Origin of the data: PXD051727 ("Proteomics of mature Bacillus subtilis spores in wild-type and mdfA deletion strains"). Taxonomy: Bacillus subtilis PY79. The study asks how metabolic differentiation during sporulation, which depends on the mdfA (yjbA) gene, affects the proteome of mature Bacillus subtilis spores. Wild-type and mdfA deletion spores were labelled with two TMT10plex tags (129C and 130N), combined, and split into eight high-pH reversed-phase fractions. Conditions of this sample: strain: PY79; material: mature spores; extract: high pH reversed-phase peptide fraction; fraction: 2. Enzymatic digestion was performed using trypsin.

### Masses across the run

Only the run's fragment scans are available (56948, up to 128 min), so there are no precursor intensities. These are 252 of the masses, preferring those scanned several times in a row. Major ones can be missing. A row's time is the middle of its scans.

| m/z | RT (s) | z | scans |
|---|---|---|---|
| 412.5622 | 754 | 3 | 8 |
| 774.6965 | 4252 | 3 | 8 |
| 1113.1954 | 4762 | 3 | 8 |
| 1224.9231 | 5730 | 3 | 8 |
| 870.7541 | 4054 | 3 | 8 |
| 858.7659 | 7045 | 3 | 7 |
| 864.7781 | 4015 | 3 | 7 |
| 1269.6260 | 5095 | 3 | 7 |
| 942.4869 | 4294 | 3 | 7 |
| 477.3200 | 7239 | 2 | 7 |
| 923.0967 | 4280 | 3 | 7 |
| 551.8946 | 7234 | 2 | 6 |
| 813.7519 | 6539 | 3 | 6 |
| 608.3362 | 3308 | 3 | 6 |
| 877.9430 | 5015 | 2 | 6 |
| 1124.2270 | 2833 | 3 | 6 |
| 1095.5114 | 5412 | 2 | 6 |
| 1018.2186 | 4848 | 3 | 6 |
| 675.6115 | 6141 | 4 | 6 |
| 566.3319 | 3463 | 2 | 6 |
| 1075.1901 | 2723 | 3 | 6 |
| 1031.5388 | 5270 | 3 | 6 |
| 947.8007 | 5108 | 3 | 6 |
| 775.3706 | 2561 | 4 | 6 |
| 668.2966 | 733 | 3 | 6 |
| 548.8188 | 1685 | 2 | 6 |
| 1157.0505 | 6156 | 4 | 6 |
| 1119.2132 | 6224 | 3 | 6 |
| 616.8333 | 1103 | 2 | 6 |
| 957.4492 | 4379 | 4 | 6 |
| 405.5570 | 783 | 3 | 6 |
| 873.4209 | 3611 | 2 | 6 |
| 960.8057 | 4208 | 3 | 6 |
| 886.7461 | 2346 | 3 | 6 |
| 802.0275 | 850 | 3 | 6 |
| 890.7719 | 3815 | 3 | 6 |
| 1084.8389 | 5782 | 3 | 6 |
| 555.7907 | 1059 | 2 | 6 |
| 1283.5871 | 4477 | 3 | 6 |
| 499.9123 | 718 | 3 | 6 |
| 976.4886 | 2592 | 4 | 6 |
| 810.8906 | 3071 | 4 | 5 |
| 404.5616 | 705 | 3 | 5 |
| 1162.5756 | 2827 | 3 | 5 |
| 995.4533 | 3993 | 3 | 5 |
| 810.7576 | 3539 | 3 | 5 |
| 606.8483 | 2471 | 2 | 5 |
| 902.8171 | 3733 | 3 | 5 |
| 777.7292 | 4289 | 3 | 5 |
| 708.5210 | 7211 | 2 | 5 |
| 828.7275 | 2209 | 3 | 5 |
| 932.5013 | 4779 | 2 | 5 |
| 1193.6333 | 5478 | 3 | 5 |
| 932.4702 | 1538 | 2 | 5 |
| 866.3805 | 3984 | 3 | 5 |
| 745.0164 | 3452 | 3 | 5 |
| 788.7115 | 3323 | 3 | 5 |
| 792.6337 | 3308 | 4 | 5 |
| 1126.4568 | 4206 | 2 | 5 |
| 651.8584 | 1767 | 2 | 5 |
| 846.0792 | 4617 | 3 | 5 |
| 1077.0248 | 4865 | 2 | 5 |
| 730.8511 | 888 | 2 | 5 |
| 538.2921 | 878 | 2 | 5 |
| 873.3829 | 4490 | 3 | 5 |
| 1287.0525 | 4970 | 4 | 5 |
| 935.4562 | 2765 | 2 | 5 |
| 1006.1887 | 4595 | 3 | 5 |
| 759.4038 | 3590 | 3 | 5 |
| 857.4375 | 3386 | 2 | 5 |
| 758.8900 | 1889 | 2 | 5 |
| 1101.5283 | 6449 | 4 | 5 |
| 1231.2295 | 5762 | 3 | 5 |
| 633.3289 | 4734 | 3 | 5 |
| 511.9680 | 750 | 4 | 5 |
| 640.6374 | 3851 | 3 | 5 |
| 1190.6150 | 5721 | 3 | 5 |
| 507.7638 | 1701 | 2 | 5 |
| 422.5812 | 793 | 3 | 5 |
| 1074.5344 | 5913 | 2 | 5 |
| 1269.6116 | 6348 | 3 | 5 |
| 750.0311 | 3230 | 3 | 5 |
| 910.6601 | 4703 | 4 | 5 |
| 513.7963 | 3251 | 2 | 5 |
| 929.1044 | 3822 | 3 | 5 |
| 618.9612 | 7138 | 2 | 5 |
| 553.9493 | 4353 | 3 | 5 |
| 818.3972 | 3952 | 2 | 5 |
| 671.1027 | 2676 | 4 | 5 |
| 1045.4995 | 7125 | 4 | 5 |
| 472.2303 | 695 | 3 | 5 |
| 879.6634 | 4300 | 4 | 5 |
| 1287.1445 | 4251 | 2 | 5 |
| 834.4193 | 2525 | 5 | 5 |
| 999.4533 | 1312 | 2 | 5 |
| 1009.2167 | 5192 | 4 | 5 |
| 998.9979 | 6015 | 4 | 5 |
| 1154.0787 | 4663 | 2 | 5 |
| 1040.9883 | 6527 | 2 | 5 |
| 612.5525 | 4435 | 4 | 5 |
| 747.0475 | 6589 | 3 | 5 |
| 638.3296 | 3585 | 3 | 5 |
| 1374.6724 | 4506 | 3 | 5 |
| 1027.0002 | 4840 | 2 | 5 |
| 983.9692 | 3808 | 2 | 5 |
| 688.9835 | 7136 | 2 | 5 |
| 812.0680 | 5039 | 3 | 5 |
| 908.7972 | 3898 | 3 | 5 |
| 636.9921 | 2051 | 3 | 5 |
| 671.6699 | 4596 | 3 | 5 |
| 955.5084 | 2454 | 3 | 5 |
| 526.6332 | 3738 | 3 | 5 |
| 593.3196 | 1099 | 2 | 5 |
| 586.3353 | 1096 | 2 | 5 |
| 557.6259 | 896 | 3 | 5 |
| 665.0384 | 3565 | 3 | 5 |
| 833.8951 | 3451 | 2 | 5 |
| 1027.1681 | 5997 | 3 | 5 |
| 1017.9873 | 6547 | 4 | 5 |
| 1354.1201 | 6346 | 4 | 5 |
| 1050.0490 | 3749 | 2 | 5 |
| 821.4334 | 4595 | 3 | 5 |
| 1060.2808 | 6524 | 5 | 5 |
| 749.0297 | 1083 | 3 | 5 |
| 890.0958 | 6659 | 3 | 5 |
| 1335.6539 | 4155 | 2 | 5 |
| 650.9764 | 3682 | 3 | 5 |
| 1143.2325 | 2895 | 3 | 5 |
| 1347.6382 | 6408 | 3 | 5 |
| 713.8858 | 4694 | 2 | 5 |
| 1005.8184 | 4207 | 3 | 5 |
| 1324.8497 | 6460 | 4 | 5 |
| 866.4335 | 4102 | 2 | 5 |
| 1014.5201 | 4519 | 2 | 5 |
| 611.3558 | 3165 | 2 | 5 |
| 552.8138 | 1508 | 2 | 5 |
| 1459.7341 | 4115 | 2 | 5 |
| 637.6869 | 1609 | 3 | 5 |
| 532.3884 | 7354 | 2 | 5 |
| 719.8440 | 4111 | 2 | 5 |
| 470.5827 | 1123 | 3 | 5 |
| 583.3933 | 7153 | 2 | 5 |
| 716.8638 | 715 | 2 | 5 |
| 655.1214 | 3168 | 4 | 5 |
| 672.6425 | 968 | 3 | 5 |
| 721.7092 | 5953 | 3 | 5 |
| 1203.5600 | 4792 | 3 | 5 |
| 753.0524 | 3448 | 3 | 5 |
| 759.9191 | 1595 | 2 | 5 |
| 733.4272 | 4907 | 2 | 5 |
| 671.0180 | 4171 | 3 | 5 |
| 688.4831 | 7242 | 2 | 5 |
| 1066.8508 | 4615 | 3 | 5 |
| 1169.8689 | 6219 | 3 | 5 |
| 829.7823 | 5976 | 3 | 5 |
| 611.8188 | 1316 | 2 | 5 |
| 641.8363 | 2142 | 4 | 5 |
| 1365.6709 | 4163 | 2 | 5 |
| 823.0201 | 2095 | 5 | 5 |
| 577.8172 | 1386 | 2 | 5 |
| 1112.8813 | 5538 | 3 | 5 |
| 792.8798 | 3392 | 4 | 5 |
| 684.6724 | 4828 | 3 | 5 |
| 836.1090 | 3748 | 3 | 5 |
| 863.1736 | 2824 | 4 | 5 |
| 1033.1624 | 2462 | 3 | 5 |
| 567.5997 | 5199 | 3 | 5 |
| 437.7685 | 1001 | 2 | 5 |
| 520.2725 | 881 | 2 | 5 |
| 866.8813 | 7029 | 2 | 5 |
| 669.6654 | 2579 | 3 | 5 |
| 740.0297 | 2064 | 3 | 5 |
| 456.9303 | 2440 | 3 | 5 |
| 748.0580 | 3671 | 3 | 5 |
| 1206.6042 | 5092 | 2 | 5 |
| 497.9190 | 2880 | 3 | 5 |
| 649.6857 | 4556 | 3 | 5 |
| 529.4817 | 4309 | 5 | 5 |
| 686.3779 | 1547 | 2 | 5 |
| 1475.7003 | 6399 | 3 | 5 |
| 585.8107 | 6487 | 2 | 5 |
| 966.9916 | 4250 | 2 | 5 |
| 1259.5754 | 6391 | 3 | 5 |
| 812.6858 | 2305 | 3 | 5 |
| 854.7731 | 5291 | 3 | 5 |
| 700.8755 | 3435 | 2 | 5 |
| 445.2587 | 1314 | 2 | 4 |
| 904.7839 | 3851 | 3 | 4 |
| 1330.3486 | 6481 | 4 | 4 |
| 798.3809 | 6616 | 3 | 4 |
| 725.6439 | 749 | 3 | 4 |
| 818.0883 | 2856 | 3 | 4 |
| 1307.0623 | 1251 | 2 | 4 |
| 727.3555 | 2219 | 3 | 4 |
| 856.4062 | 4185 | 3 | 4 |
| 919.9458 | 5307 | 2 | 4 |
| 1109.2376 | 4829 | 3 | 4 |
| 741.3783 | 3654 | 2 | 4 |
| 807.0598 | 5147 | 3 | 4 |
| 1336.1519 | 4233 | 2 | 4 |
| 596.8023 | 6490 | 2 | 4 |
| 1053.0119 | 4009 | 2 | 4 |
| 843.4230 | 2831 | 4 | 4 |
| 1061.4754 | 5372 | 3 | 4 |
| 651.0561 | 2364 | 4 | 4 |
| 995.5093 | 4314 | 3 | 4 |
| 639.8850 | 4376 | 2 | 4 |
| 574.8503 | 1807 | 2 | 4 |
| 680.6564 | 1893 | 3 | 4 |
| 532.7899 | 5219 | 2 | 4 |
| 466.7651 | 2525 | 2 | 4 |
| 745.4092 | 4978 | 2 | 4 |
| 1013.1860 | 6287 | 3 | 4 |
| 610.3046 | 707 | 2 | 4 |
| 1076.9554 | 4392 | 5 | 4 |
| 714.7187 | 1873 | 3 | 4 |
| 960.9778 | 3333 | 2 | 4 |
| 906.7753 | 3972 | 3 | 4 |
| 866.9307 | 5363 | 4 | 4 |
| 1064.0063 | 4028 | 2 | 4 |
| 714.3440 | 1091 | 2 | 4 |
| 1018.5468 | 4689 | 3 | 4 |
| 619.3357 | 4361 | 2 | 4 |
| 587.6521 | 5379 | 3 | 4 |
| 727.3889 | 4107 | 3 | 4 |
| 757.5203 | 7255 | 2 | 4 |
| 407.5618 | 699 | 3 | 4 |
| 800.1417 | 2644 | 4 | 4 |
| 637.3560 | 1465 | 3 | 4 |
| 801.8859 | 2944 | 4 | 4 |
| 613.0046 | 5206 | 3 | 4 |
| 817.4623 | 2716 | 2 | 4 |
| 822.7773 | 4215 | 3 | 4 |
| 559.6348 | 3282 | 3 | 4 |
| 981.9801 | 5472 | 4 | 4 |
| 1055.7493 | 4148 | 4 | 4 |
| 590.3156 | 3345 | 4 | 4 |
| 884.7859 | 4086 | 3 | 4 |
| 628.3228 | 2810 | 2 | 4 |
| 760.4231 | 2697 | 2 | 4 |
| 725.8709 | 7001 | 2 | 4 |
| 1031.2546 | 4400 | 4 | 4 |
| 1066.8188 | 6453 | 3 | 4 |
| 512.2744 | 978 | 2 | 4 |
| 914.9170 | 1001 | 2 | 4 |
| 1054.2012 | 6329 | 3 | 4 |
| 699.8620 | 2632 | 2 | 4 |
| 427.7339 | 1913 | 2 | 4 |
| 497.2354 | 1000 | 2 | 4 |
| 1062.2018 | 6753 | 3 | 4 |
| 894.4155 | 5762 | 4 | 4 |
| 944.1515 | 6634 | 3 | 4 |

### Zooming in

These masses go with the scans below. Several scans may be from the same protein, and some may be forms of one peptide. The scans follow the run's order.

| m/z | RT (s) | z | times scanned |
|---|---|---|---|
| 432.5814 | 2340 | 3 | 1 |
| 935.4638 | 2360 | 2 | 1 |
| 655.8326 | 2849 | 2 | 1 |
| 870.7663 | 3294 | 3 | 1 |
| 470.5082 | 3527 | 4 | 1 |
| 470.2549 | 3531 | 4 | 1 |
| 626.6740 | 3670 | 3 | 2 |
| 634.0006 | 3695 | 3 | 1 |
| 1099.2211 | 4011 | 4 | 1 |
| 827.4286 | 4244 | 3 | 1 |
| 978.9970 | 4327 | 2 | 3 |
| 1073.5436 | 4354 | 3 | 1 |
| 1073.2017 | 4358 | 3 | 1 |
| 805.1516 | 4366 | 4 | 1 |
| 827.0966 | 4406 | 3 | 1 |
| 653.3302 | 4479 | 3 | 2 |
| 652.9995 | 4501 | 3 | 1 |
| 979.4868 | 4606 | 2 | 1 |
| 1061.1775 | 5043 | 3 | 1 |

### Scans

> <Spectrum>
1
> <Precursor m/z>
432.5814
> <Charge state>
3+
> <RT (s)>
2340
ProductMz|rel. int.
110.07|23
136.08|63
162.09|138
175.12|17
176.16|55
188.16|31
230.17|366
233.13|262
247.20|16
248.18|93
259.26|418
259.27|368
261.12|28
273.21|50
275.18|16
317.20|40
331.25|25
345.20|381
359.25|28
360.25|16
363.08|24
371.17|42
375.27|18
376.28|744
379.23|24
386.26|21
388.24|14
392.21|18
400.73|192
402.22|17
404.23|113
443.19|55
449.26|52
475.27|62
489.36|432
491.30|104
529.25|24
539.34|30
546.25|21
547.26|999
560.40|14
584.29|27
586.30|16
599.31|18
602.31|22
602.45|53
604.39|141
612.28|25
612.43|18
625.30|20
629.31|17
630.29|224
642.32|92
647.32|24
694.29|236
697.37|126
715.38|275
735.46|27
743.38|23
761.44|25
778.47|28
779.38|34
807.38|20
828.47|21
Peak assignments: 230.17 = whole tag; 317.20 = b1; 359.25 = y1-NH3; 376.28 = y1; 404.23 = a2; 489.36 = y2; 529.25 = b3-H2O; 547.26 = b3; 602.45 = y3; 630.29 = b4-CH4SO; 694.29 = b4; 743.38 = b5-CH4SO; 779.38 = a5; 807.38 = b5
Peptide: (+229.16)-SDDM(+15.99)IIK(+229.16)
Match confidence: 0.99
From: Uncharacterized zinc-type alcohol dehydrogenase-like protein AdhB (adhB, O06012)

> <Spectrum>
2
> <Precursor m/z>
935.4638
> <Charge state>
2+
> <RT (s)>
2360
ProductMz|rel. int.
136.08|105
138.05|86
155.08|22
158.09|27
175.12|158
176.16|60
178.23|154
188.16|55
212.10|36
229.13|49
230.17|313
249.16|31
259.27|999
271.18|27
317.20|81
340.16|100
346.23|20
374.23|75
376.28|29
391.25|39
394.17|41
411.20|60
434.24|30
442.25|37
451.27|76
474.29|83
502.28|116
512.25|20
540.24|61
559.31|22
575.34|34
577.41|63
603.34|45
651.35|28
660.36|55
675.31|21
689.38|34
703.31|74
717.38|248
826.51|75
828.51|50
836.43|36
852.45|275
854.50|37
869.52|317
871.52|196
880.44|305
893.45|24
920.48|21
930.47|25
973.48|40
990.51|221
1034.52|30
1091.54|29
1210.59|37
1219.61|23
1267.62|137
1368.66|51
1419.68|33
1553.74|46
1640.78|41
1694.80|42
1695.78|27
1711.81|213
Peak assignments: 136.08 = imm(Y); 158.09 = y1-NH3; 175.12 = y1; 212.10 = int PGG; 230.17 = whole tag; 271.18 = y2-NH3; 317.20 = b1; 340.16 = int PGGQ; 346.23 = a2; 374.23 = b2; 411.20 = int PGGQA; 434.24 = y3-NH3; 451.27 = y3; 474.29 = a3; 502.28 = b3; 540.24 = int PGGQAE; 575.34 = a4; 603.34 = b4; 651.35 = y5; 660.36 = b5; 689.38 = a6; 717.38 = b6; 836.43 = y7; 852.45 = a7; 880.44 = b7; 893.45 = y8; 973.48 = y9-NH3; 990.51 = y9; 1034.52 = b9; 1091.54 = b10; 1210.59 = y11; 1219.61 = b11; 1267.62 = y12; 1368.66 = y13; 1419.68 = b13; 1553.74 = y15
Peptide: (+229.16)-SGQTGGYPGGQAEYLR
Match confidence: 0.99
From: Uncharacterized zinc-type alcohol dehydrogenase-like protein AdhB (adhB, O06012)

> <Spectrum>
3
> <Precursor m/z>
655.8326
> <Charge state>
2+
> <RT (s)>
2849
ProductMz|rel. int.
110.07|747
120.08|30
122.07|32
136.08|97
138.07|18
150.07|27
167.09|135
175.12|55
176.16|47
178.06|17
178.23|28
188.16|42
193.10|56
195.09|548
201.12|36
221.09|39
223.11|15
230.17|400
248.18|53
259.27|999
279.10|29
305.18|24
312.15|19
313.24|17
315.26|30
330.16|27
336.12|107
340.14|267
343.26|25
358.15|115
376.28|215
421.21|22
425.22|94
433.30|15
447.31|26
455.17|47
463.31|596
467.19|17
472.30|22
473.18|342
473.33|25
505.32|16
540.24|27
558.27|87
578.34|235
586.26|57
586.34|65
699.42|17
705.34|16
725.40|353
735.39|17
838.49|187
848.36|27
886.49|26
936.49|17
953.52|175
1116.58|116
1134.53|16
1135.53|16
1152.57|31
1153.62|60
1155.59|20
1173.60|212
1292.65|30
Peak assignments: 110.07 = imm(H); 120.08 = imm(F); 136.08 = imm(Y); 167.09 = a2; 193.10 = int GY-CO; 195.09 = b2; 221.09 = int GY; 230.17 = whole tag; 279.10 = int YD; 330.16 = a3; 336.12 = int GYD; 340.14 = b3-H2O; 358.15 = b3; 376.28 = y1; 455.17 = b4-H2O; 463.31 = y2; 473.18 = b4; 558.27 = a5; 578.34 = y3; 586.26 = b5; 725.40 = y4; 838.49 = y5; 848.36 = b7; 936.49 = y6-NH3; 953.52 = y6; 1116.58 = y7; 1155.59 = y8-H2O; 1173.60 = y8
Peptide: HGYDIFDSK(+229.16)
Match confidence: 0.99
From: Uncharacterized zinc-type alcohol dehydrogenase-like protein AdhB (adhB, O06012)

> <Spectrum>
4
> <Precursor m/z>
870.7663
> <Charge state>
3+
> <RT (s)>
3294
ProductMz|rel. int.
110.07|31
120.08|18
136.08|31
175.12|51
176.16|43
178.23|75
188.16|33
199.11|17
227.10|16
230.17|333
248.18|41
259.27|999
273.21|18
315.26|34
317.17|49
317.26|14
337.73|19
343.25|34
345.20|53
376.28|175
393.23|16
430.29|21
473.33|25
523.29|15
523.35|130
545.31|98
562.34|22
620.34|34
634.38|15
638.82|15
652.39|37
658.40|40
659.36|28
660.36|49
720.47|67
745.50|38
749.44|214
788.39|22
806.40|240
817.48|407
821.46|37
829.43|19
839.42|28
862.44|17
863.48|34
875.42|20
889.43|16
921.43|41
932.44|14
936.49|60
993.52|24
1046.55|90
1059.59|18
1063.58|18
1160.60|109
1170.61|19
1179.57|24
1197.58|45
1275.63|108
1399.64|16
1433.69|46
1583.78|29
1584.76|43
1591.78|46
Peak assignments: 120.08 = imm(F); 230.17 = whole tag; 345.20 = b1; 376.28 = y1; 523.29 = b6 2+; 523.35 = y2; 634.38 = y3-H2O; 652.39 = y3; 749.44 = y4; 817.48 = b3; 863.48 = y5; 1160.60 = y7-H2O; 1433.69 = y10-H2O
Peptide: (+229.16)-DK(+229.16)DGGNNDTGWENPEFK(+229.16)
Match confidence: 0.90
From: Oligopeptide ABC transporter periplasmic oligopeptide-binding protein OppA (oppA, A0A165B611)
Probably mixed in: (+229.16)-ISDIYDGEGITSSR (2+, m/z 871.45): 175.12 = y1; 430.29 = b2; 545.31 = b3; 620.34 = y6; 658.40 = b4; 806.40 = y8; 821.46 = b5; 921.43 = y9; 936.49 = b6; 1179.57 = b9; 1197.58 = y11; 1399.64 = y13

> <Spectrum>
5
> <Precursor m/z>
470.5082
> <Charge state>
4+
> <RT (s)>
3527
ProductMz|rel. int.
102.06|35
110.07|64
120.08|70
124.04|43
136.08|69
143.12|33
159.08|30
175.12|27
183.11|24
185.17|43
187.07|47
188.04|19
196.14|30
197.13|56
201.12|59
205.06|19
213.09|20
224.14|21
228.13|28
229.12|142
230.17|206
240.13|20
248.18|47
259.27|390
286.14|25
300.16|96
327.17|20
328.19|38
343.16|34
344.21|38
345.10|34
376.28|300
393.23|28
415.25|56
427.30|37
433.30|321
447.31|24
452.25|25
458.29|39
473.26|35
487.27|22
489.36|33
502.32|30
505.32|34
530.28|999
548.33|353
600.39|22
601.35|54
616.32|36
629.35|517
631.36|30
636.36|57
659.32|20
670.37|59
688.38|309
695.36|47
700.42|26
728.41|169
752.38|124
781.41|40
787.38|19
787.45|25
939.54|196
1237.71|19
Peak assignments: 159.08 = int AD-CO; 187.07 = int AD; 201.12 = int ID-CO; 205.06 = int GM(+15.99); 228.13 = int AVG; 229.12 = int ID; 230.17 = whole tag; 286.14 = int ADV; 300.16 = int IDA; 328.19 = int VID; 343.16 = int GADV; 344.21 = b2; 376.28 = y1; 415.25 = b3; 433.30 = y2; 530.28 = b4; 548.33 = y3; 601.35 = a5; 629.35 = b5; 631.36 = y4-CH4SO; 688.38 = y5-CH4SO; 695.36 = y4; 700.42 = a6; 728.41 = b6; 752.38 = y5; 787.45 = y6-CH4SO
Peptide: (+229.16)-GGADVVIDAVGM(+15.99)DGK(+229.16) picked at isotope +1
Match confidence: 0.99
From: Uncharacterized zinc-type alcohol dehydrogenase-like protein AdhB (adhB, O06012)

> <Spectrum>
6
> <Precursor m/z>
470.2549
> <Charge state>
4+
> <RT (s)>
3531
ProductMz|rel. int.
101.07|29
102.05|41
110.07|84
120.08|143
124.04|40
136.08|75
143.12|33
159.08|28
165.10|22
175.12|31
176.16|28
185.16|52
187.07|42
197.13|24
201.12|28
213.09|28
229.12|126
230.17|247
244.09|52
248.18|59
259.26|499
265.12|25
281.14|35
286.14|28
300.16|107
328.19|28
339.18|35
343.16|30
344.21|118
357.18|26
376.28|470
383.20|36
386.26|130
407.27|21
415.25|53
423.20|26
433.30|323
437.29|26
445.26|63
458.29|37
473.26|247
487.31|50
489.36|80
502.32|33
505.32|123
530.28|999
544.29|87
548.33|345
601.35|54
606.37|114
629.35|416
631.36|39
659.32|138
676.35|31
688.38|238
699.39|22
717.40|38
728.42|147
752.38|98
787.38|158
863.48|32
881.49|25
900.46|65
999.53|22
Peak assignments: 159.08 = int AD-CO; 187.07 = int AD; 201.12 = int ID-CO; 229.12 = int ID; 230.17 = whole tag; 244.09 = int GAD; 286.14 = int ADV; 300.16 = int IDA; 328.19 = int VID; 339.18 = y4-H2O 2+; 343.16 = int GADV; 344.21 = b2; 376.28 = y1; 415.25 = b3; 433.30 = y2; 530.28 = b4; 548.33 = y3; 601.35 = a5; 629.35 = b5; 631.36 = y4-CH4SO; 688.38 = y5-CH4SO; 728.42 = b6; 752.38 = y5
Peptide: (+229.16)-GGADVVIDAVGM(+15.99)DGK(+229.16)
Match confidence: 0.99
From: Uncharacterized zinc-type alcohol dehydrogenase-like protein AdhB (adhB, O06012)
Probably mixed in: (+229.16)-NEADQLVFQTEK(+229.16) (4+, m/z 470.76): 473.26 = b2; 505.32 = y2; 544.29 = b3; 606.37 = y3; 659.32 = b4; 787.38 = b5; 881.49 = y5; 900.46 = b6; 999.53 = b7

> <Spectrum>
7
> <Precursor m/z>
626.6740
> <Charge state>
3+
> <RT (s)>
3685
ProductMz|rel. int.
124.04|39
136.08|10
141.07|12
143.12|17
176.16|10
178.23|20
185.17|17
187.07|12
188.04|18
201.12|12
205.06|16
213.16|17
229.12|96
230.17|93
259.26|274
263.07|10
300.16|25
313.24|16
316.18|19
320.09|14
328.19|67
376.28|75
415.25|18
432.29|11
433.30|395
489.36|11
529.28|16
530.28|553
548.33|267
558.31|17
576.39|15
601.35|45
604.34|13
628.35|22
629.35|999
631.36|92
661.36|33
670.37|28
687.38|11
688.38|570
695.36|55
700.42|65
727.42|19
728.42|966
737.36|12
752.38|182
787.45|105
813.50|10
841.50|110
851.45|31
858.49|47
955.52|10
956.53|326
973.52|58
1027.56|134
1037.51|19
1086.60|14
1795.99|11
Same neutral mass as scan 6, in a different charge state, but 3 min later. The peaks in common include that scan's b3, b4, b5, b6, y1, y2, y3 and y5.
Peak assignments: 185.17 = int VI-CO; 187.07 = int AD; 201.12 = int ID-CO; 205.06 = int GM(+15.99); 213.16 = int VI; 229.12 = int ID; 230.17 = whole tag; 263.07 = int M(+15.99)D; 300.16 = int IDA; 320.09 = int GM(+15.99)D; 328.19 = int VID; 376.28 = y1; 415.25 = b3; 433.30 = y2; 530.28 = b4; 548.33 = y3; 601.35 = a5; 629.35 = b5; 631.36 = y4-CH4SO; 688.38 = y5-CH4SO; 695.36 = y4; 700.42 = a6; 728.42 = b6; 752.38 = y5; 787.45 = y6-CH4SO; 813.50 = a7; 841.50 = b7; 851.45 = y6; 858.49 = y7-CH4SO; 956.53 = b8; 973.52 = y8-CH4SO; 1027.56 = b9; 1037.51 = y8; 1086.60 = y9-CH4SO
Peptide: (+229.16)-GGADVVIDAVGM(+15.99)DGK(+229.16)
Match confidence: 0.99
From: Uncharacterized zinc-type alcohol dehydrogenase-like protein AdhB (adhB, O06012)

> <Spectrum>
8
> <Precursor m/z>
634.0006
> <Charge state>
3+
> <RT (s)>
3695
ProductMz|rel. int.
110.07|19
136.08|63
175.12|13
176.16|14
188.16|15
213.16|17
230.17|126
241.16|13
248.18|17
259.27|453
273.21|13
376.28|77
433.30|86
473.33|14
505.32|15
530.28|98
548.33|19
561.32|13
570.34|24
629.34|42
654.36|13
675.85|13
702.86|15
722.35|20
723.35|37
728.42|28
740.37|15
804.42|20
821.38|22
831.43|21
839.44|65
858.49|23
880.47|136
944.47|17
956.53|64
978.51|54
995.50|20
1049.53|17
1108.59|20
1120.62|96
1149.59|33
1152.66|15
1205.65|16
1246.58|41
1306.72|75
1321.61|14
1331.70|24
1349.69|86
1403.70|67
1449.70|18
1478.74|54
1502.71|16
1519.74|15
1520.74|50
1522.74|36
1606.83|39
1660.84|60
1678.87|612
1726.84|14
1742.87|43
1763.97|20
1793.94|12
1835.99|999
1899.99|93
Peak assignments: 230.17 = whole tag; 376.28 = y1; 433.30 = y2; 530.28 = b4; 548.33 = y3; 629.34 = b5; 728.42 = b6; 858.49 = y7-CH4SO; 978.51 = b8; 995.50 = y8-CH4SO; 1108.59 = y9-CH4SO; 1205.65 = b11; 1306.72 = y11-CH4SO; 1403.70 = b13-CH4SO; 1449.70 = b13-H2O; 1899.99 = parent
Peptide: (+229.16)-GGADVVIDAVGM(+15.99)DGK(+229.16) plus a sodium ion in place of a proton (+21.982 Da), site not determined
Match confidence: 0.40
From: Uncharacterized zinc-type alcohol dehydrogenase-like protein AdhB (adhB, O06012), if the peptide is right

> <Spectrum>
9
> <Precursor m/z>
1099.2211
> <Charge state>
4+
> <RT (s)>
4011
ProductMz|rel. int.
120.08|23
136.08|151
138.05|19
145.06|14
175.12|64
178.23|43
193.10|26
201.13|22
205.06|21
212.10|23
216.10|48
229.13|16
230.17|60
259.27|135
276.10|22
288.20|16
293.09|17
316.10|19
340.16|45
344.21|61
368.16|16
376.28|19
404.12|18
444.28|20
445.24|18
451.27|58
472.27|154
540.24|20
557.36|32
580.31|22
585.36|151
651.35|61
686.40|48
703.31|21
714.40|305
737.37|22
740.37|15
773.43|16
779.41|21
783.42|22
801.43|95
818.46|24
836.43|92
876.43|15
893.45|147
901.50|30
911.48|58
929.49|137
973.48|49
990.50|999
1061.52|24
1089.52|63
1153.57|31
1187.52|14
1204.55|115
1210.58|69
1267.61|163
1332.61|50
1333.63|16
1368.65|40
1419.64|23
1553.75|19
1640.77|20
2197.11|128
Compared with scan 2, this peptide measures about 2523.94 Da heavier. Recurring here: that scan's y5, y7, y8, y9, y11, y12, y13 and y15.
Peak assignments: 120.08 = imm(F); 136.08 = imm(Y); 145.06 = int SG; 175.12 = y1; 205.06 = int M(+15.99)G; 212.10 = int PGG; 216.10 = int SQ; 230.17 = whole tag; 276.10 = int M(+15.99)GA; 288.20 = y2; 340.16 = int PGGQ; 344.21 = b1; 368.16 = int YFG; 404.12 = int QC(+57.02)D; 444.28 = a2; 451.27 = y3; 472.27 = b2; 540.24 = int PGGQAE; 557.36 = a3; 580.31 = y4; 585.36 = b3; 651.35 = y5; 686.40 = a4; 714.40 = b4; 773.43 = a5; 779.41 = y6; 783.42 = b5-H2O; 801.43 = b5; 836.43 = y7; 876.43 = y8-NH3; 893.45 = y8; 901.50 = a6; 911.48 = b6-H2O; 929.49 = b6; 973.48 = y9-NH3; 990.50 = y9; 1061.52 = a7; 1089.52 = b7; 1153.57 = y10; 1187.52 = b8-NH3; 1204.55 = b8; 1210.58 = y11; 1267.61 = y12; 1332.61 = b9; 1368.65 = y13; 1419.64 = b10; 1553.75 = y15; 1640.77 = y16
Peptide: (+229.16)-NQLESQC(+57.02)DQSNDNGEM(+15.99)GAYFGYSGQTGGYPGGQAEYLR
Match confidence: 0.90
From: Uncharacterized zinc-type alcohol dehydrogenase-like protein AdhB (adhB, O06012)

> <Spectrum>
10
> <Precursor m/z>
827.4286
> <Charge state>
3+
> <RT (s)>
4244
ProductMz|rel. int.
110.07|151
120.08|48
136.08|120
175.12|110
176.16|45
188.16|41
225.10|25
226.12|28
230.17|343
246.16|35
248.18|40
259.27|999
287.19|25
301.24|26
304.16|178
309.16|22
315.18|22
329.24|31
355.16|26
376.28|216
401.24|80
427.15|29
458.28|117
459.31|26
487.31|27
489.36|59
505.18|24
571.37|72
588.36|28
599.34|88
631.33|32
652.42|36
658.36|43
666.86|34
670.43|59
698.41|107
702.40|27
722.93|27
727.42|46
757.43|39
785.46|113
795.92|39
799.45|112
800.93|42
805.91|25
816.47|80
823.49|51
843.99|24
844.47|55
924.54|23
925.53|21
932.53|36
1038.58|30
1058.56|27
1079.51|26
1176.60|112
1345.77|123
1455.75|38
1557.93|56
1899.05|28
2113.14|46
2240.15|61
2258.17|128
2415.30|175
Peak assignments: 110.07 = imm(H); 120.08 = imm(F); 136.08 = imm(Y); 230.17 = whole tag; 301.24 = a1; 329.24 = b1; 376.28 = y1; 458.28 = b2; 489.36 = y2; 571.37 = b3; 652.42 = y3; 785.46 = b5; 823.49 = y5; 924.54 = y6; 932.53 = b6; 1038.58 = y7; 1176.60 = b8
Peptide: (+229.16)-VEIVN(+0.98)FEDHENTGNYLK(+229.16)
Match confidence: 0.99
From: Uncharacterized zinc-type alcohol dehydrogenase-like protein AdhB (adhB, O06012)

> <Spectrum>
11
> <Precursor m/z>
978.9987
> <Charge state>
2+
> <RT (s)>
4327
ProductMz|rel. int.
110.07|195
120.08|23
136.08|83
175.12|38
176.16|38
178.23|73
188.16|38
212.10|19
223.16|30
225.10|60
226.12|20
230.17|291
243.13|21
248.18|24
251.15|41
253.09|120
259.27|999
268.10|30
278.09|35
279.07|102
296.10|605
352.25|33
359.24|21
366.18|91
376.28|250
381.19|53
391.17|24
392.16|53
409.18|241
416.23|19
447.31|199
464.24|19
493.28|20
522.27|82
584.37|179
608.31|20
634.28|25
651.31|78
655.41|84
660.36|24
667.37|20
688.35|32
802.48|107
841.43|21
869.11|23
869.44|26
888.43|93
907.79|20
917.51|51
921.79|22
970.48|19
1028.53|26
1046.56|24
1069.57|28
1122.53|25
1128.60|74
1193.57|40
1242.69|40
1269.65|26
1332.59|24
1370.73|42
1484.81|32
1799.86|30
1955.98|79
Peak assignments: 136.08 = imm(Y); 175.12 = y1; 230.17 = whole tag; 359.24 = y3; 660.36 = a4; 688.35 = b4; 888.43 = b6; 970.48 = parent-NH3 2+; 1069.57 = y9; 1122.53 = b8; 1193.57 = b9; 1269.65 = y11
Peptide: (+229.16)-TNNEAEYAALYEAIR
Match confidence: 0.90
From: Uncharacterized protein YpeP (ypeP, P54164)

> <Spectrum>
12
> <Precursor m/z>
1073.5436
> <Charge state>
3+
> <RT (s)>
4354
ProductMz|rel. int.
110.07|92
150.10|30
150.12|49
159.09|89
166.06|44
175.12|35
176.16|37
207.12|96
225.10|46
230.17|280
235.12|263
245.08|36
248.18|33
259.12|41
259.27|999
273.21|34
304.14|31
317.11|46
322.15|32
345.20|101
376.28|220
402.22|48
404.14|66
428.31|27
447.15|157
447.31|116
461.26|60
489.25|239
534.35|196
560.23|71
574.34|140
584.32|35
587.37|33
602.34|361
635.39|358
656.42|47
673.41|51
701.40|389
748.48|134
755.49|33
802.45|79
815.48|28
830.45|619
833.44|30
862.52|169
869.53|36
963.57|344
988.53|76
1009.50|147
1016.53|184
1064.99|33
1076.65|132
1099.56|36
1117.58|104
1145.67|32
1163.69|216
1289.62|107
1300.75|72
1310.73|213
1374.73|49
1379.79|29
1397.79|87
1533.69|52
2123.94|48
Peak assignments: 110.07 = imm(H); 159.09 = imm(W); 207.12 = int PH-CO; 225.10 = int HS; 230.17 = whole tag; 235.12 = int PH; 245.08 = int DE; 304.14 = int PHS-H2O; 322.15 = int PHS; 345.20 = b1; 376.28 = y1; 402.22 = b2; 447.31 = y2; 461.26 = a3; 489.25 = b3; 534.35 = y3; 574.34 = a4; 584.32 = b4-H2O; 602.34 = b4; 635.39 = y4; 673.41 = a5; 701.40 = b5; 748.48 = y5; 802.45 = a6; 830.45 = b6; 862.52 = y6; 963.57 = y7; 988.53 = a7; 1016.53 = b7; 1076.65 = y8; 1099.56 = b8-H2O; 1117.58 = b8; 1145.67 = y9-H2O; 1163.69 = y9; 1289.62 = b10; 1300.75 = y10; 1379.79 = y11-H2O; 1397.79 = y11; 1533.69 = b12; 2123.94 = b18-H2O
Peptide: (+229.16)-DGSIVEWTGDEDADTPHSITNITSAK(+229.16) picked at isotope +1
Match confidence: 0.90
From: Copper-binding protein CutI (cutI, P94431)

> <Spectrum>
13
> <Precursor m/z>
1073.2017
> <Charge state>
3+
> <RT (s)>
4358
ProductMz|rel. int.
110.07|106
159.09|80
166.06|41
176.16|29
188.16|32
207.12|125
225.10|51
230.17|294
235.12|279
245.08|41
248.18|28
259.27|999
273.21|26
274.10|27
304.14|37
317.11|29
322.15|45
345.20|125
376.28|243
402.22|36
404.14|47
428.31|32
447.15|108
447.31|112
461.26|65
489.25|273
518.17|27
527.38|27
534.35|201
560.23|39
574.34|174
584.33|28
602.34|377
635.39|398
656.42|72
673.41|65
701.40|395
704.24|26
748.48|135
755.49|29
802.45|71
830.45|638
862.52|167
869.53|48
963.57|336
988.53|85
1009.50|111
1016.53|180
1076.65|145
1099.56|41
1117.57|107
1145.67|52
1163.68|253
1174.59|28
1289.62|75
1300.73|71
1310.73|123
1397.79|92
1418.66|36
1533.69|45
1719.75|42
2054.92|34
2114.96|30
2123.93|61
Peak assignments: 110.07 = imm(H); 159.09 = imm(W); 207.12 = int PH-CO; 225.10 = int HS; 230.17 = whole tag; 235.12 = int PH; 245.08 = int DE; 274.10 = int TGD; 304.14 = int PHS-H2O; 322.15 = int PHS; 345.20 = b1; 376.28 = y1; 402.22 = b2; 447.31 = y2; 461.26 = a3; 489.25 = b3; 534.35 = y3; 574.34 = a4; 584.33 = b4-H2O; 602.34 = b4; 635.39 = y4; 673.41 = a5; 701.40 = b5; 748.48 = y5; 802.45 = a6; 830.45 = b6; 862.52 = y6; 963.57 = y7; 988.53 = a7; 1016.53 = b7; 1076.65 = y8; 1099.56 = b8-H2O; 1117.57 = b8; 1145.67 = y9-H2O; 1163.68 = y9; 1174.59 = b9; 1289.62 = b10; 1300.73 = y10; 1397.79 = y11; 1418.66 = b11; 1533.69 = b12; 1719.75 = b14; 2054.92 = b17; 2123.93 = b18-H2O
Peptide: (+229.16)-DGSIVEWTGDEDADTPHSITNITSAK(+229.16)
Match confidence: 0.99
From: Copper-binding protein CutI (cutI, P94431)

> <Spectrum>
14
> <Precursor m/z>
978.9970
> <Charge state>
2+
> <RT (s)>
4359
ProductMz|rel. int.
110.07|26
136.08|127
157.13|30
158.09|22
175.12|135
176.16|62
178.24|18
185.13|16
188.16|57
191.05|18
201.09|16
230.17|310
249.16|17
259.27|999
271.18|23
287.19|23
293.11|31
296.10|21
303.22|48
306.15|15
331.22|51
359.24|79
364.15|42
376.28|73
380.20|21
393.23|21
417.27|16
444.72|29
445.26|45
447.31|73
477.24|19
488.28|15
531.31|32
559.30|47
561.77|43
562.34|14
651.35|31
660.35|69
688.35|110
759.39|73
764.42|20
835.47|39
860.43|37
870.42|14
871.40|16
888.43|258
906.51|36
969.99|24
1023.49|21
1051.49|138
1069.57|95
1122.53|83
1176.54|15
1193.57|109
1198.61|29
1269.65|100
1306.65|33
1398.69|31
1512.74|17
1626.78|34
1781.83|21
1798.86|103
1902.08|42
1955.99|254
The same precursor as scan 11. Shared peaks include that scan's b4, b6, b8, b9, y1, y3, y9 and y11.
Peak assignments: 136.08 = imm(Y); 157.13 = int AL-CO; 158.09 = y1-NH3; 175.12 = y1; 185.13 = int AL; 201.09 = int EA; 230.17 = whole tag; 271.18 = y2-NH3; 293.11 = int EY; 303.22 = a1; 306.15 = int YAA; 331.22 = b1; 359.24 = y3; 364.15 = int AEY; 417.27 = a2; 445.26 = b2; 477.24 = int ALYE; 488.28 = y4; 531.31 = a3; 559.30 = b3; 651.35 = y5; 660.35 = a4; 688.35 = b4; 759.39 = b5; 835.47 = y7; 860.43 = a6; 870.42 = b6-H2O; 871.40 = b6-NH3; 888.43 = b6; 906.51 = y8; 969.99 = parent-H2O 2+; 1023.49 = a7; 1051.49 = b7; 1069.57 = y9; 1122.53 = b8; 1176.54 = b9-NH3; 1193.57 = b9; 1198.61 = y10; 1269.65 = y11; 1306.65 = b10; 1398.69 = y12; 1512.74 = y13; 1626.78 = y14
Peptide: (+229.16)-TNNEAEYAALYEAIR
Match confidence: 0.99
From: Uncharacterized protein YpeP (ypeP, P54164)

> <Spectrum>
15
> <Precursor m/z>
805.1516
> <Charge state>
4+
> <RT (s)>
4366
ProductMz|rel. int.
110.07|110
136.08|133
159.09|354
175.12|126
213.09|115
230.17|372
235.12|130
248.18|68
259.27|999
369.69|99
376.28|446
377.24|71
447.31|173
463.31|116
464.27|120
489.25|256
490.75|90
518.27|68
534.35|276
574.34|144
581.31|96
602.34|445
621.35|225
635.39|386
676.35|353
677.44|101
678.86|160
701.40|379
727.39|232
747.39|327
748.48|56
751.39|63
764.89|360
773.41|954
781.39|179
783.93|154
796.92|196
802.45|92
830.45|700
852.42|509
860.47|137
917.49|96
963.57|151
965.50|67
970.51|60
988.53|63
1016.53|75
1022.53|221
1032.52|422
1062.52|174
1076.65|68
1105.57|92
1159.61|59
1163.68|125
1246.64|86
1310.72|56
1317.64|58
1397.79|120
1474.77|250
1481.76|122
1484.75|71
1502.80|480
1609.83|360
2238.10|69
The same neutral mass as scan 13, in a different charge state and at about the same time. Shared peaks include that scan's y2, y3, y4, y5, y7, y8, y9 and y11.
Peak assignments: 110.07 = imm(H); 159.09 = imm(W); 230.17 = whole tag; 376.28 = y1; 447.31 = y2; 489.25 = b3; 534.35 = y3; 574.34 = a4; 602.34 = b4; 635.39 = y4; 701.40 = b5; 748.48 = y5; 802.45 = a6; 830.45 = b6; 963.57 = y7; 988.53 = a7; 1016.53 = b7; 1076.65 = y8; 1163.68 = y9; 1397.79 = y11
Peptide: (+229.16)-DGSIVEWTGDEDADTPHSITNITSAK(+229.16)
Match confidence: 0.99
From: Copper-binding protein CutI (cutI, P94431)

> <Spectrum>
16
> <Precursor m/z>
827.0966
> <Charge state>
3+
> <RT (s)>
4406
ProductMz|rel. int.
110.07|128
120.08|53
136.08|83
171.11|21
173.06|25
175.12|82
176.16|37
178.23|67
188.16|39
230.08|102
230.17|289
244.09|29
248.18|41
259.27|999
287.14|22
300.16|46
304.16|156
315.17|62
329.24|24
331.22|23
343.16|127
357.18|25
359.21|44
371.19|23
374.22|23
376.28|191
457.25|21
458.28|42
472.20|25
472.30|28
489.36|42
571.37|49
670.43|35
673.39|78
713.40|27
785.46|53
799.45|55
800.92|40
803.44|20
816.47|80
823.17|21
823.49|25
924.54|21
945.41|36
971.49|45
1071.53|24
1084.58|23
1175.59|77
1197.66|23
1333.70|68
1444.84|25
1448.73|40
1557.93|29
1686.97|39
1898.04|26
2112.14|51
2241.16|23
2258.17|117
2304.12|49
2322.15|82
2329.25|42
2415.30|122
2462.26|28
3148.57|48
Against scan 10, the neutral mass is about 1.00 Da lighter. Shared peaks include scan 10's b1, b2, b3, y1, y2, y5 and y6.
Peak assignments: 110.07 = imm(H); 120.08 = imm(F); 136.08 = imm(Y); 230.17 = whole tag; 329.24 = b1; 376.28 = y1; 458.28 = b2; 489.36 = y2; 571.37 = b3; 670.43 = b4; 823.49 = y5; 924.54 = y6
Peptide: (+229.16)-VEIVNFEDHENTGNYLK(+229.16)
Match confidence: 0.90
From: Uncharacterized zinc-type alcohol dehydrogenase-like protein AdhB (adhB, O06012)
Probably mixed in: (+229.16)-GSITLDGK(+229.16)DVLEM(+15.99)EVDER (3+, m/z 827.43): 175.12 = y1; 304.16 = y2; 374.22 = b2; 816.47 = b6; 1444.84 = b10; 1557.93 = b11; 1686.97 = b12

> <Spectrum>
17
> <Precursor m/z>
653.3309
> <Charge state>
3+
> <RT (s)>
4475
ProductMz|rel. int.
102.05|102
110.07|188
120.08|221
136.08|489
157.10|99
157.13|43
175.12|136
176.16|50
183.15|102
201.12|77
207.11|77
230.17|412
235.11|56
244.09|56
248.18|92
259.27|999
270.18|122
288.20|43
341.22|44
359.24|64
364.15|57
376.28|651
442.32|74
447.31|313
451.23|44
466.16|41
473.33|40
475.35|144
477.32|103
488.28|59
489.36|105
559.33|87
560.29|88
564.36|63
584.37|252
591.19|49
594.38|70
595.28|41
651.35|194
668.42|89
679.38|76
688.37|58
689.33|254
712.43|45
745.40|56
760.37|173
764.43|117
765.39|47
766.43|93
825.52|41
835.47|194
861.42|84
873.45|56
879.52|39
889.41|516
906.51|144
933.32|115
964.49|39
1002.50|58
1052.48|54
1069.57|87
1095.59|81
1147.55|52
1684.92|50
Compared with scan 11, this peptide measures about 0.99 Da heavier. Recurring here: that scan's y1, y3 and y9. Shifted by that mass: that scan's b4 to 689.33, b6 to 889.41.
Peak assignments: 102.05 = imm(E); 136.08 = imm(Y); 175.12 = y1; 230.17 = whole tag; 288.20 = y2; 359.24 = y3; 364.15 = int AEY; 488.28 = y4; 560.29 = b3; 651.35 = y5; 689.33 = b4; 760.37 = b5; 764.43 = y6; 835.47 = y7; 861.42 = a6; 889.41 = b6; 906.51 = y8; 1052.48 = b7; 1069.57 = y9
Peptide: (+229.16)-TNN(+0.98)EAEYAALYEAIR
Match confidence: 0.55
Other candidates: (+229.16)-TN(+0.98)NEAEYAALYEAIR (0.45)
The fragments leave the site open.
From: Uncharacterized protein YpeP (ypeP, P54164)

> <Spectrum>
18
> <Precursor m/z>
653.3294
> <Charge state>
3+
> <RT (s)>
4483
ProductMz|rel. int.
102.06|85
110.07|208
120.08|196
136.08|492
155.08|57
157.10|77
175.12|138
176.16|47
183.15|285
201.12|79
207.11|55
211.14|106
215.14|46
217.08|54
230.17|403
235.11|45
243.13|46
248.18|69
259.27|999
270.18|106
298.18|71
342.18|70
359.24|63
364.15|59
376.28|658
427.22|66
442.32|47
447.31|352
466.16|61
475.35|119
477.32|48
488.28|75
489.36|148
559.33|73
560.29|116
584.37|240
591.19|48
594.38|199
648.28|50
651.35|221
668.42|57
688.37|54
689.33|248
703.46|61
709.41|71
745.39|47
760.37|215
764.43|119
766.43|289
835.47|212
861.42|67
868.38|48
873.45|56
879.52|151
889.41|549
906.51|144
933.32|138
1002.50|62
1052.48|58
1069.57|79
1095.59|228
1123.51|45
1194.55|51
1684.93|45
Against scan 11, the neutral mass is about 0.98 Da heavier. The peaks in common include that scan's y1, y3 and y9. Moved by the same mass: scan 11's b4 to 689.33, b6 to 889.41, b8 to 1123.51, b9 to 1194.55.
Peak assignments: 102.06 = imm(E); 136.08 = imm(Y); 175.12 = y1; 230.17 = whole tag; 359.24 = y3; 364.15 = int AEY; 488.28 = y4; 560.29 = b3; 651.35 = y5; 689.33 = b4; 760.37 = b5; 764.43 = y6; 835.47 = y7; 861.42 = a6; 889.41 = b6; 906.51 = y8; 1052.48 = b7; 1069.57 = y9; 1123.51 = b8; 1194.55 = b9
Peptide: (+229.16)-TNN(+0.98)EAEYAALYEAIR
Match confidence: 0.55
Other candidates: (+229.16)-TN(+0.98)NEAEYAALYEAIR (0.45)
The fragments leave the site open.
From: Uncharacterized protein YpeP (ypeP, P54164)

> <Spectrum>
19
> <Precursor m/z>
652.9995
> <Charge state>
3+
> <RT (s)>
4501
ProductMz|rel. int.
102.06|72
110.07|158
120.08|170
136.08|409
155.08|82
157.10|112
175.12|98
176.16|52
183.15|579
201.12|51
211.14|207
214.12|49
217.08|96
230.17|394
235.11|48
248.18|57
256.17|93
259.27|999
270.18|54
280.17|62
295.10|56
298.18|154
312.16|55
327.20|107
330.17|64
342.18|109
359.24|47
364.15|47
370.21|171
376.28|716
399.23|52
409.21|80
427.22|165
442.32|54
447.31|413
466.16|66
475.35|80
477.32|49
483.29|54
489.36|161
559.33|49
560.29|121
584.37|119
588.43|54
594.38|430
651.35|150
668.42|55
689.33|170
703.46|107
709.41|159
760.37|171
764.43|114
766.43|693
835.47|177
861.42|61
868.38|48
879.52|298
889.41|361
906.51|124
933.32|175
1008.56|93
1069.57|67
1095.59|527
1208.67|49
The same neutral mass as scan 14, at another charge, but 2 min later. The peaks in common include that scan's y1, y3, y5, y7, y8 and y9.
Peak assignments: 102.06 = imm(E); 136.08 = imm(Y); 175.12 = y1; 230.17 = whole tag; 359.24 = y3; 651.35 = y5; 764.43 = y6; 835.47 = y7; 906.51 = y8; 1069.57 = y9
Peptide: (+229.16)-TNNEAEYAALYEAIR
Match confidence: 0.90
From: Uncharacterized protein YpeP (ypeP, P54164)

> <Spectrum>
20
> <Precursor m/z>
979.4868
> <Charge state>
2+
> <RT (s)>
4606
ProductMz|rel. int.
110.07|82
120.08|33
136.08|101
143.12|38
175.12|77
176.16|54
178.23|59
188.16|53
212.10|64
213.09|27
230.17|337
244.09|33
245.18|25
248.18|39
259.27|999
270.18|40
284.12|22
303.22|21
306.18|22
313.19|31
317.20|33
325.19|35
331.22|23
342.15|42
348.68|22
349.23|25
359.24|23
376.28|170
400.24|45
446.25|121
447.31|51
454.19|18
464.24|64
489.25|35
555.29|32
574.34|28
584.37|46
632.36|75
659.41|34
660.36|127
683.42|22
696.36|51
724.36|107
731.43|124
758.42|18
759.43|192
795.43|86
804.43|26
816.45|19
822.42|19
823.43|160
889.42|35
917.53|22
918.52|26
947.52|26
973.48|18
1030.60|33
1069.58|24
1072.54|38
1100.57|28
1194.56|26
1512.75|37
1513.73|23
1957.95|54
Against scan 11, the neutral mass is about 0.98 Da heavier. Recurring here: that scan's y1, y3 and y9. Moved by the same mass: scan 11's b6 to 889.42, b9 to 1194.56.
Peak assignments: 136.08 = imm(Y); 175.12 = y1; 230.17 = whole tag; 303.22 = a1; 331.22 = b1; 359.24 = y3; 446.25 = b2; 889.42 = b6; 1069.58 = y9; 1194.56 = b9; 1512.75 = y13
Peptide: (+229.16)-TN(+0.98)NEAEYAALYEAIR
Match confidence: 0.60
From: Uncharacterized protein YpeP (ypeP, P54164), if the peptide is right

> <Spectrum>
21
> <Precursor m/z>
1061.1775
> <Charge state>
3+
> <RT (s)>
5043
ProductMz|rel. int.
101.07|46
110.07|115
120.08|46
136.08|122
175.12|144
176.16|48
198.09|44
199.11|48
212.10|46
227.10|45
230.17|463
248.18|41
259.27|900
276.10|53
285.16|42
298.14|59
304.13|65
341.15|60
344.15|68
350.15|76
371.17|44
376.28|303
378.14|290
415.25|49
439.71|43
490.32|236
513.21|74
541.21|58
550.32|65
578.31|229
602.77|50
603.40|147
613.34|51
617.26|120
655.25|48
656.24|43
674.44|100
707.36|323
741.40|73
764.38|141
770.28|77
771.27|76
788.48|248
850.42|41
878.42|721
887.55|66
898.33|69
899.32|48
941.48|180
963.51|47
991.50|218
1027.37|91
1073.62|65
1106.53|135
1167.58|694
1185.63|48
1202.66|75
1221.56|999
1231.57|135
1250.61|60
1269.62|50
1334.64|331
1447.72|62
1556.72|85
Peak assignments: 101.07 = imm(Q); 136.08 = imm(Y); 175.12 = y1; 230.17 = whole tag; 285.16 = int GNI; 298.14 = int PEA; 344.15 = int IDD; 415.25 = b3; 550.32 = a4; 578.31 = b4; 613.34 = y6-CH4SO; 707.36 = b5; 741.40 = y7-CH4SO; 764.38 = b6; 850.42 = a7; 878.42 = b7; 941.48 = y9-CH4SO; 963.51 = a8; 991.50 = b8; 1106.53 = b9; 1167.58 = y11-CH4SO; 1221.56 = b10; 1231.57 = y11; 1334.64 = b11; 1447.72 = b12; 1556.72 = y15-CH4SO
Peptide: (+229.16)-AGGYEGNIDDLIIGC(+57.02)ATPEAEQGLNM(+15.99)AR picked at isotope +1
Match confidence: 0.90
From: 3-ketoacyl-CoA thiolase (fadA, O32177)

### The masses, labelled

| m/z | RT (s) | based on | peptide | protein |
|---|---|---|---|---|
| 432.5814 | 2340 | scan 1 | (+229.16)-SDDM(+15.99)IIK(+229.16) | adhB |
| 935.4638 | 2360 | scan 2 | (+229.16)-SGQTGGYPGGQAEYLR | adhB |
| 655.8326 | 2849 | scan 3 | HGYDIFDSK(+229.16) | adhB |
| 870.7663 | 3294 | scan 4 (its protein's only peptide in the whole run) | (+229.16)-DK(+229.16)DGGNNDTGWENPEFK(+229.16) | oppA (rests on one peptide) |
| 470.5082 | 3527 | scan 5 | (+229.16)-GGADVVIDAVGM(+15.99)DGK(+229.16) picked at isotope +1 | adhB |
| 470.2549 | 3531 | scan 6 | (+229.16)-GGADVVIDAVGM(+15.99)DGK(+229.16) | adhB |
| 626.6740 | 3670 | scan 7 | (+229.16)-GGADVVIDAVGM(+15.99)DGK(+229.16) | adhB |
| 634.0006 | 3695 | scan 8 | (+229.16)-GGADVVIDAVGM(+15.99)DGK(+229.16) with a sodium ion in place of a proton (+21.982 Da); the site is not settled (only a guess) | adhB, if the peptide is right |
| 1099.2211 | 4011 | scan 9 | (+229.16)-NQLESQC(+57.02)DQSNDNGEM(+15.99)GAYFGYSGQTGGYPGGQAEYLR | adhB |
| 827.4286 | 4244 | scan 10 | (+229.16)-VEIVN(+0.98)FEDHENTGNYLK(+229.16) | adhB |
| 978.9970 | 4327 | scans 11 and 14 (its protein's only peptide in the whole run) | (+229.16)-TNNEAEYAALYEAIR | ypeP (rests on one peptide) |
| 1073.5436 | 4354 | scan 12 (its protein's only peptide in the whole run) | (+229.16)-DGSIVEWTGDEDADTPHSITNITSAK(+229.16) picked at isotope +1 | cutI (rests on one peptide) |
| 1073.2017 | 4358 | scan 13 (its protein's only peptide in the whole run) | (+229.16)-DGSIVEWTGDEDADTPHSITNITSAK(+229.16) | cutI (rests on one peptide) |
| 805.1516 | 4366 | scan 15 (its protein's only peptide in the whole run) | (+229.16)-DGSIVEWTGDEDADTPHSITNITSAK(+229.16) | cutI (rests on one peptide) |
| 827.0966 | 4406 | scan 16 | (+229.16)-VEIVNFEDHENTGNYLK(+229.16) | adhB |
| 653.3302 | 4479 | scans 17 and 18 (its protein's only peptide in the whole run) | (+229.16)-TNN(+0.98)EAEYAALYEAIR (site uncertain) | ypeP (rests on one peptide) |
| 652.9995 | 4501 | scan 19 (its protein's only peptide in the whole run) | (+229.16)-TNNEAEYAALYEAIR | ypeP (rests on one peptide) |
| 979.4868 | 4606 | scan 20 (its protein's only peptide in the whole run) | (+229.16)-TN(+0.98)NEAEYAALYEAIR (uncertain) | ypeP, if the peptide is right (rests on one peptide) |
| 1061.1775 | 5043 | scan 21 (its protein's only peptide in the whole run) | (+229.16)-AGGYEGNIDDLIIGC(+57.02)ATPEAEQGLNM(+15.99)AR picked at isotope +1 | fadA (rests on one peptide) |

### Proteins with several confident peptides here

- Scans 1, 2, 3, 5, 6, 7, 9, 10 and 16: 6 peptides of Uncharacterized zinc-type alcohol dehydrogenase-like protein AdhB (adhB, O06012). These scans cover residues 25-31, 98-135, 225-241, 246-260 and 359-367 of its 378 residues. Scan 8 may belong here too.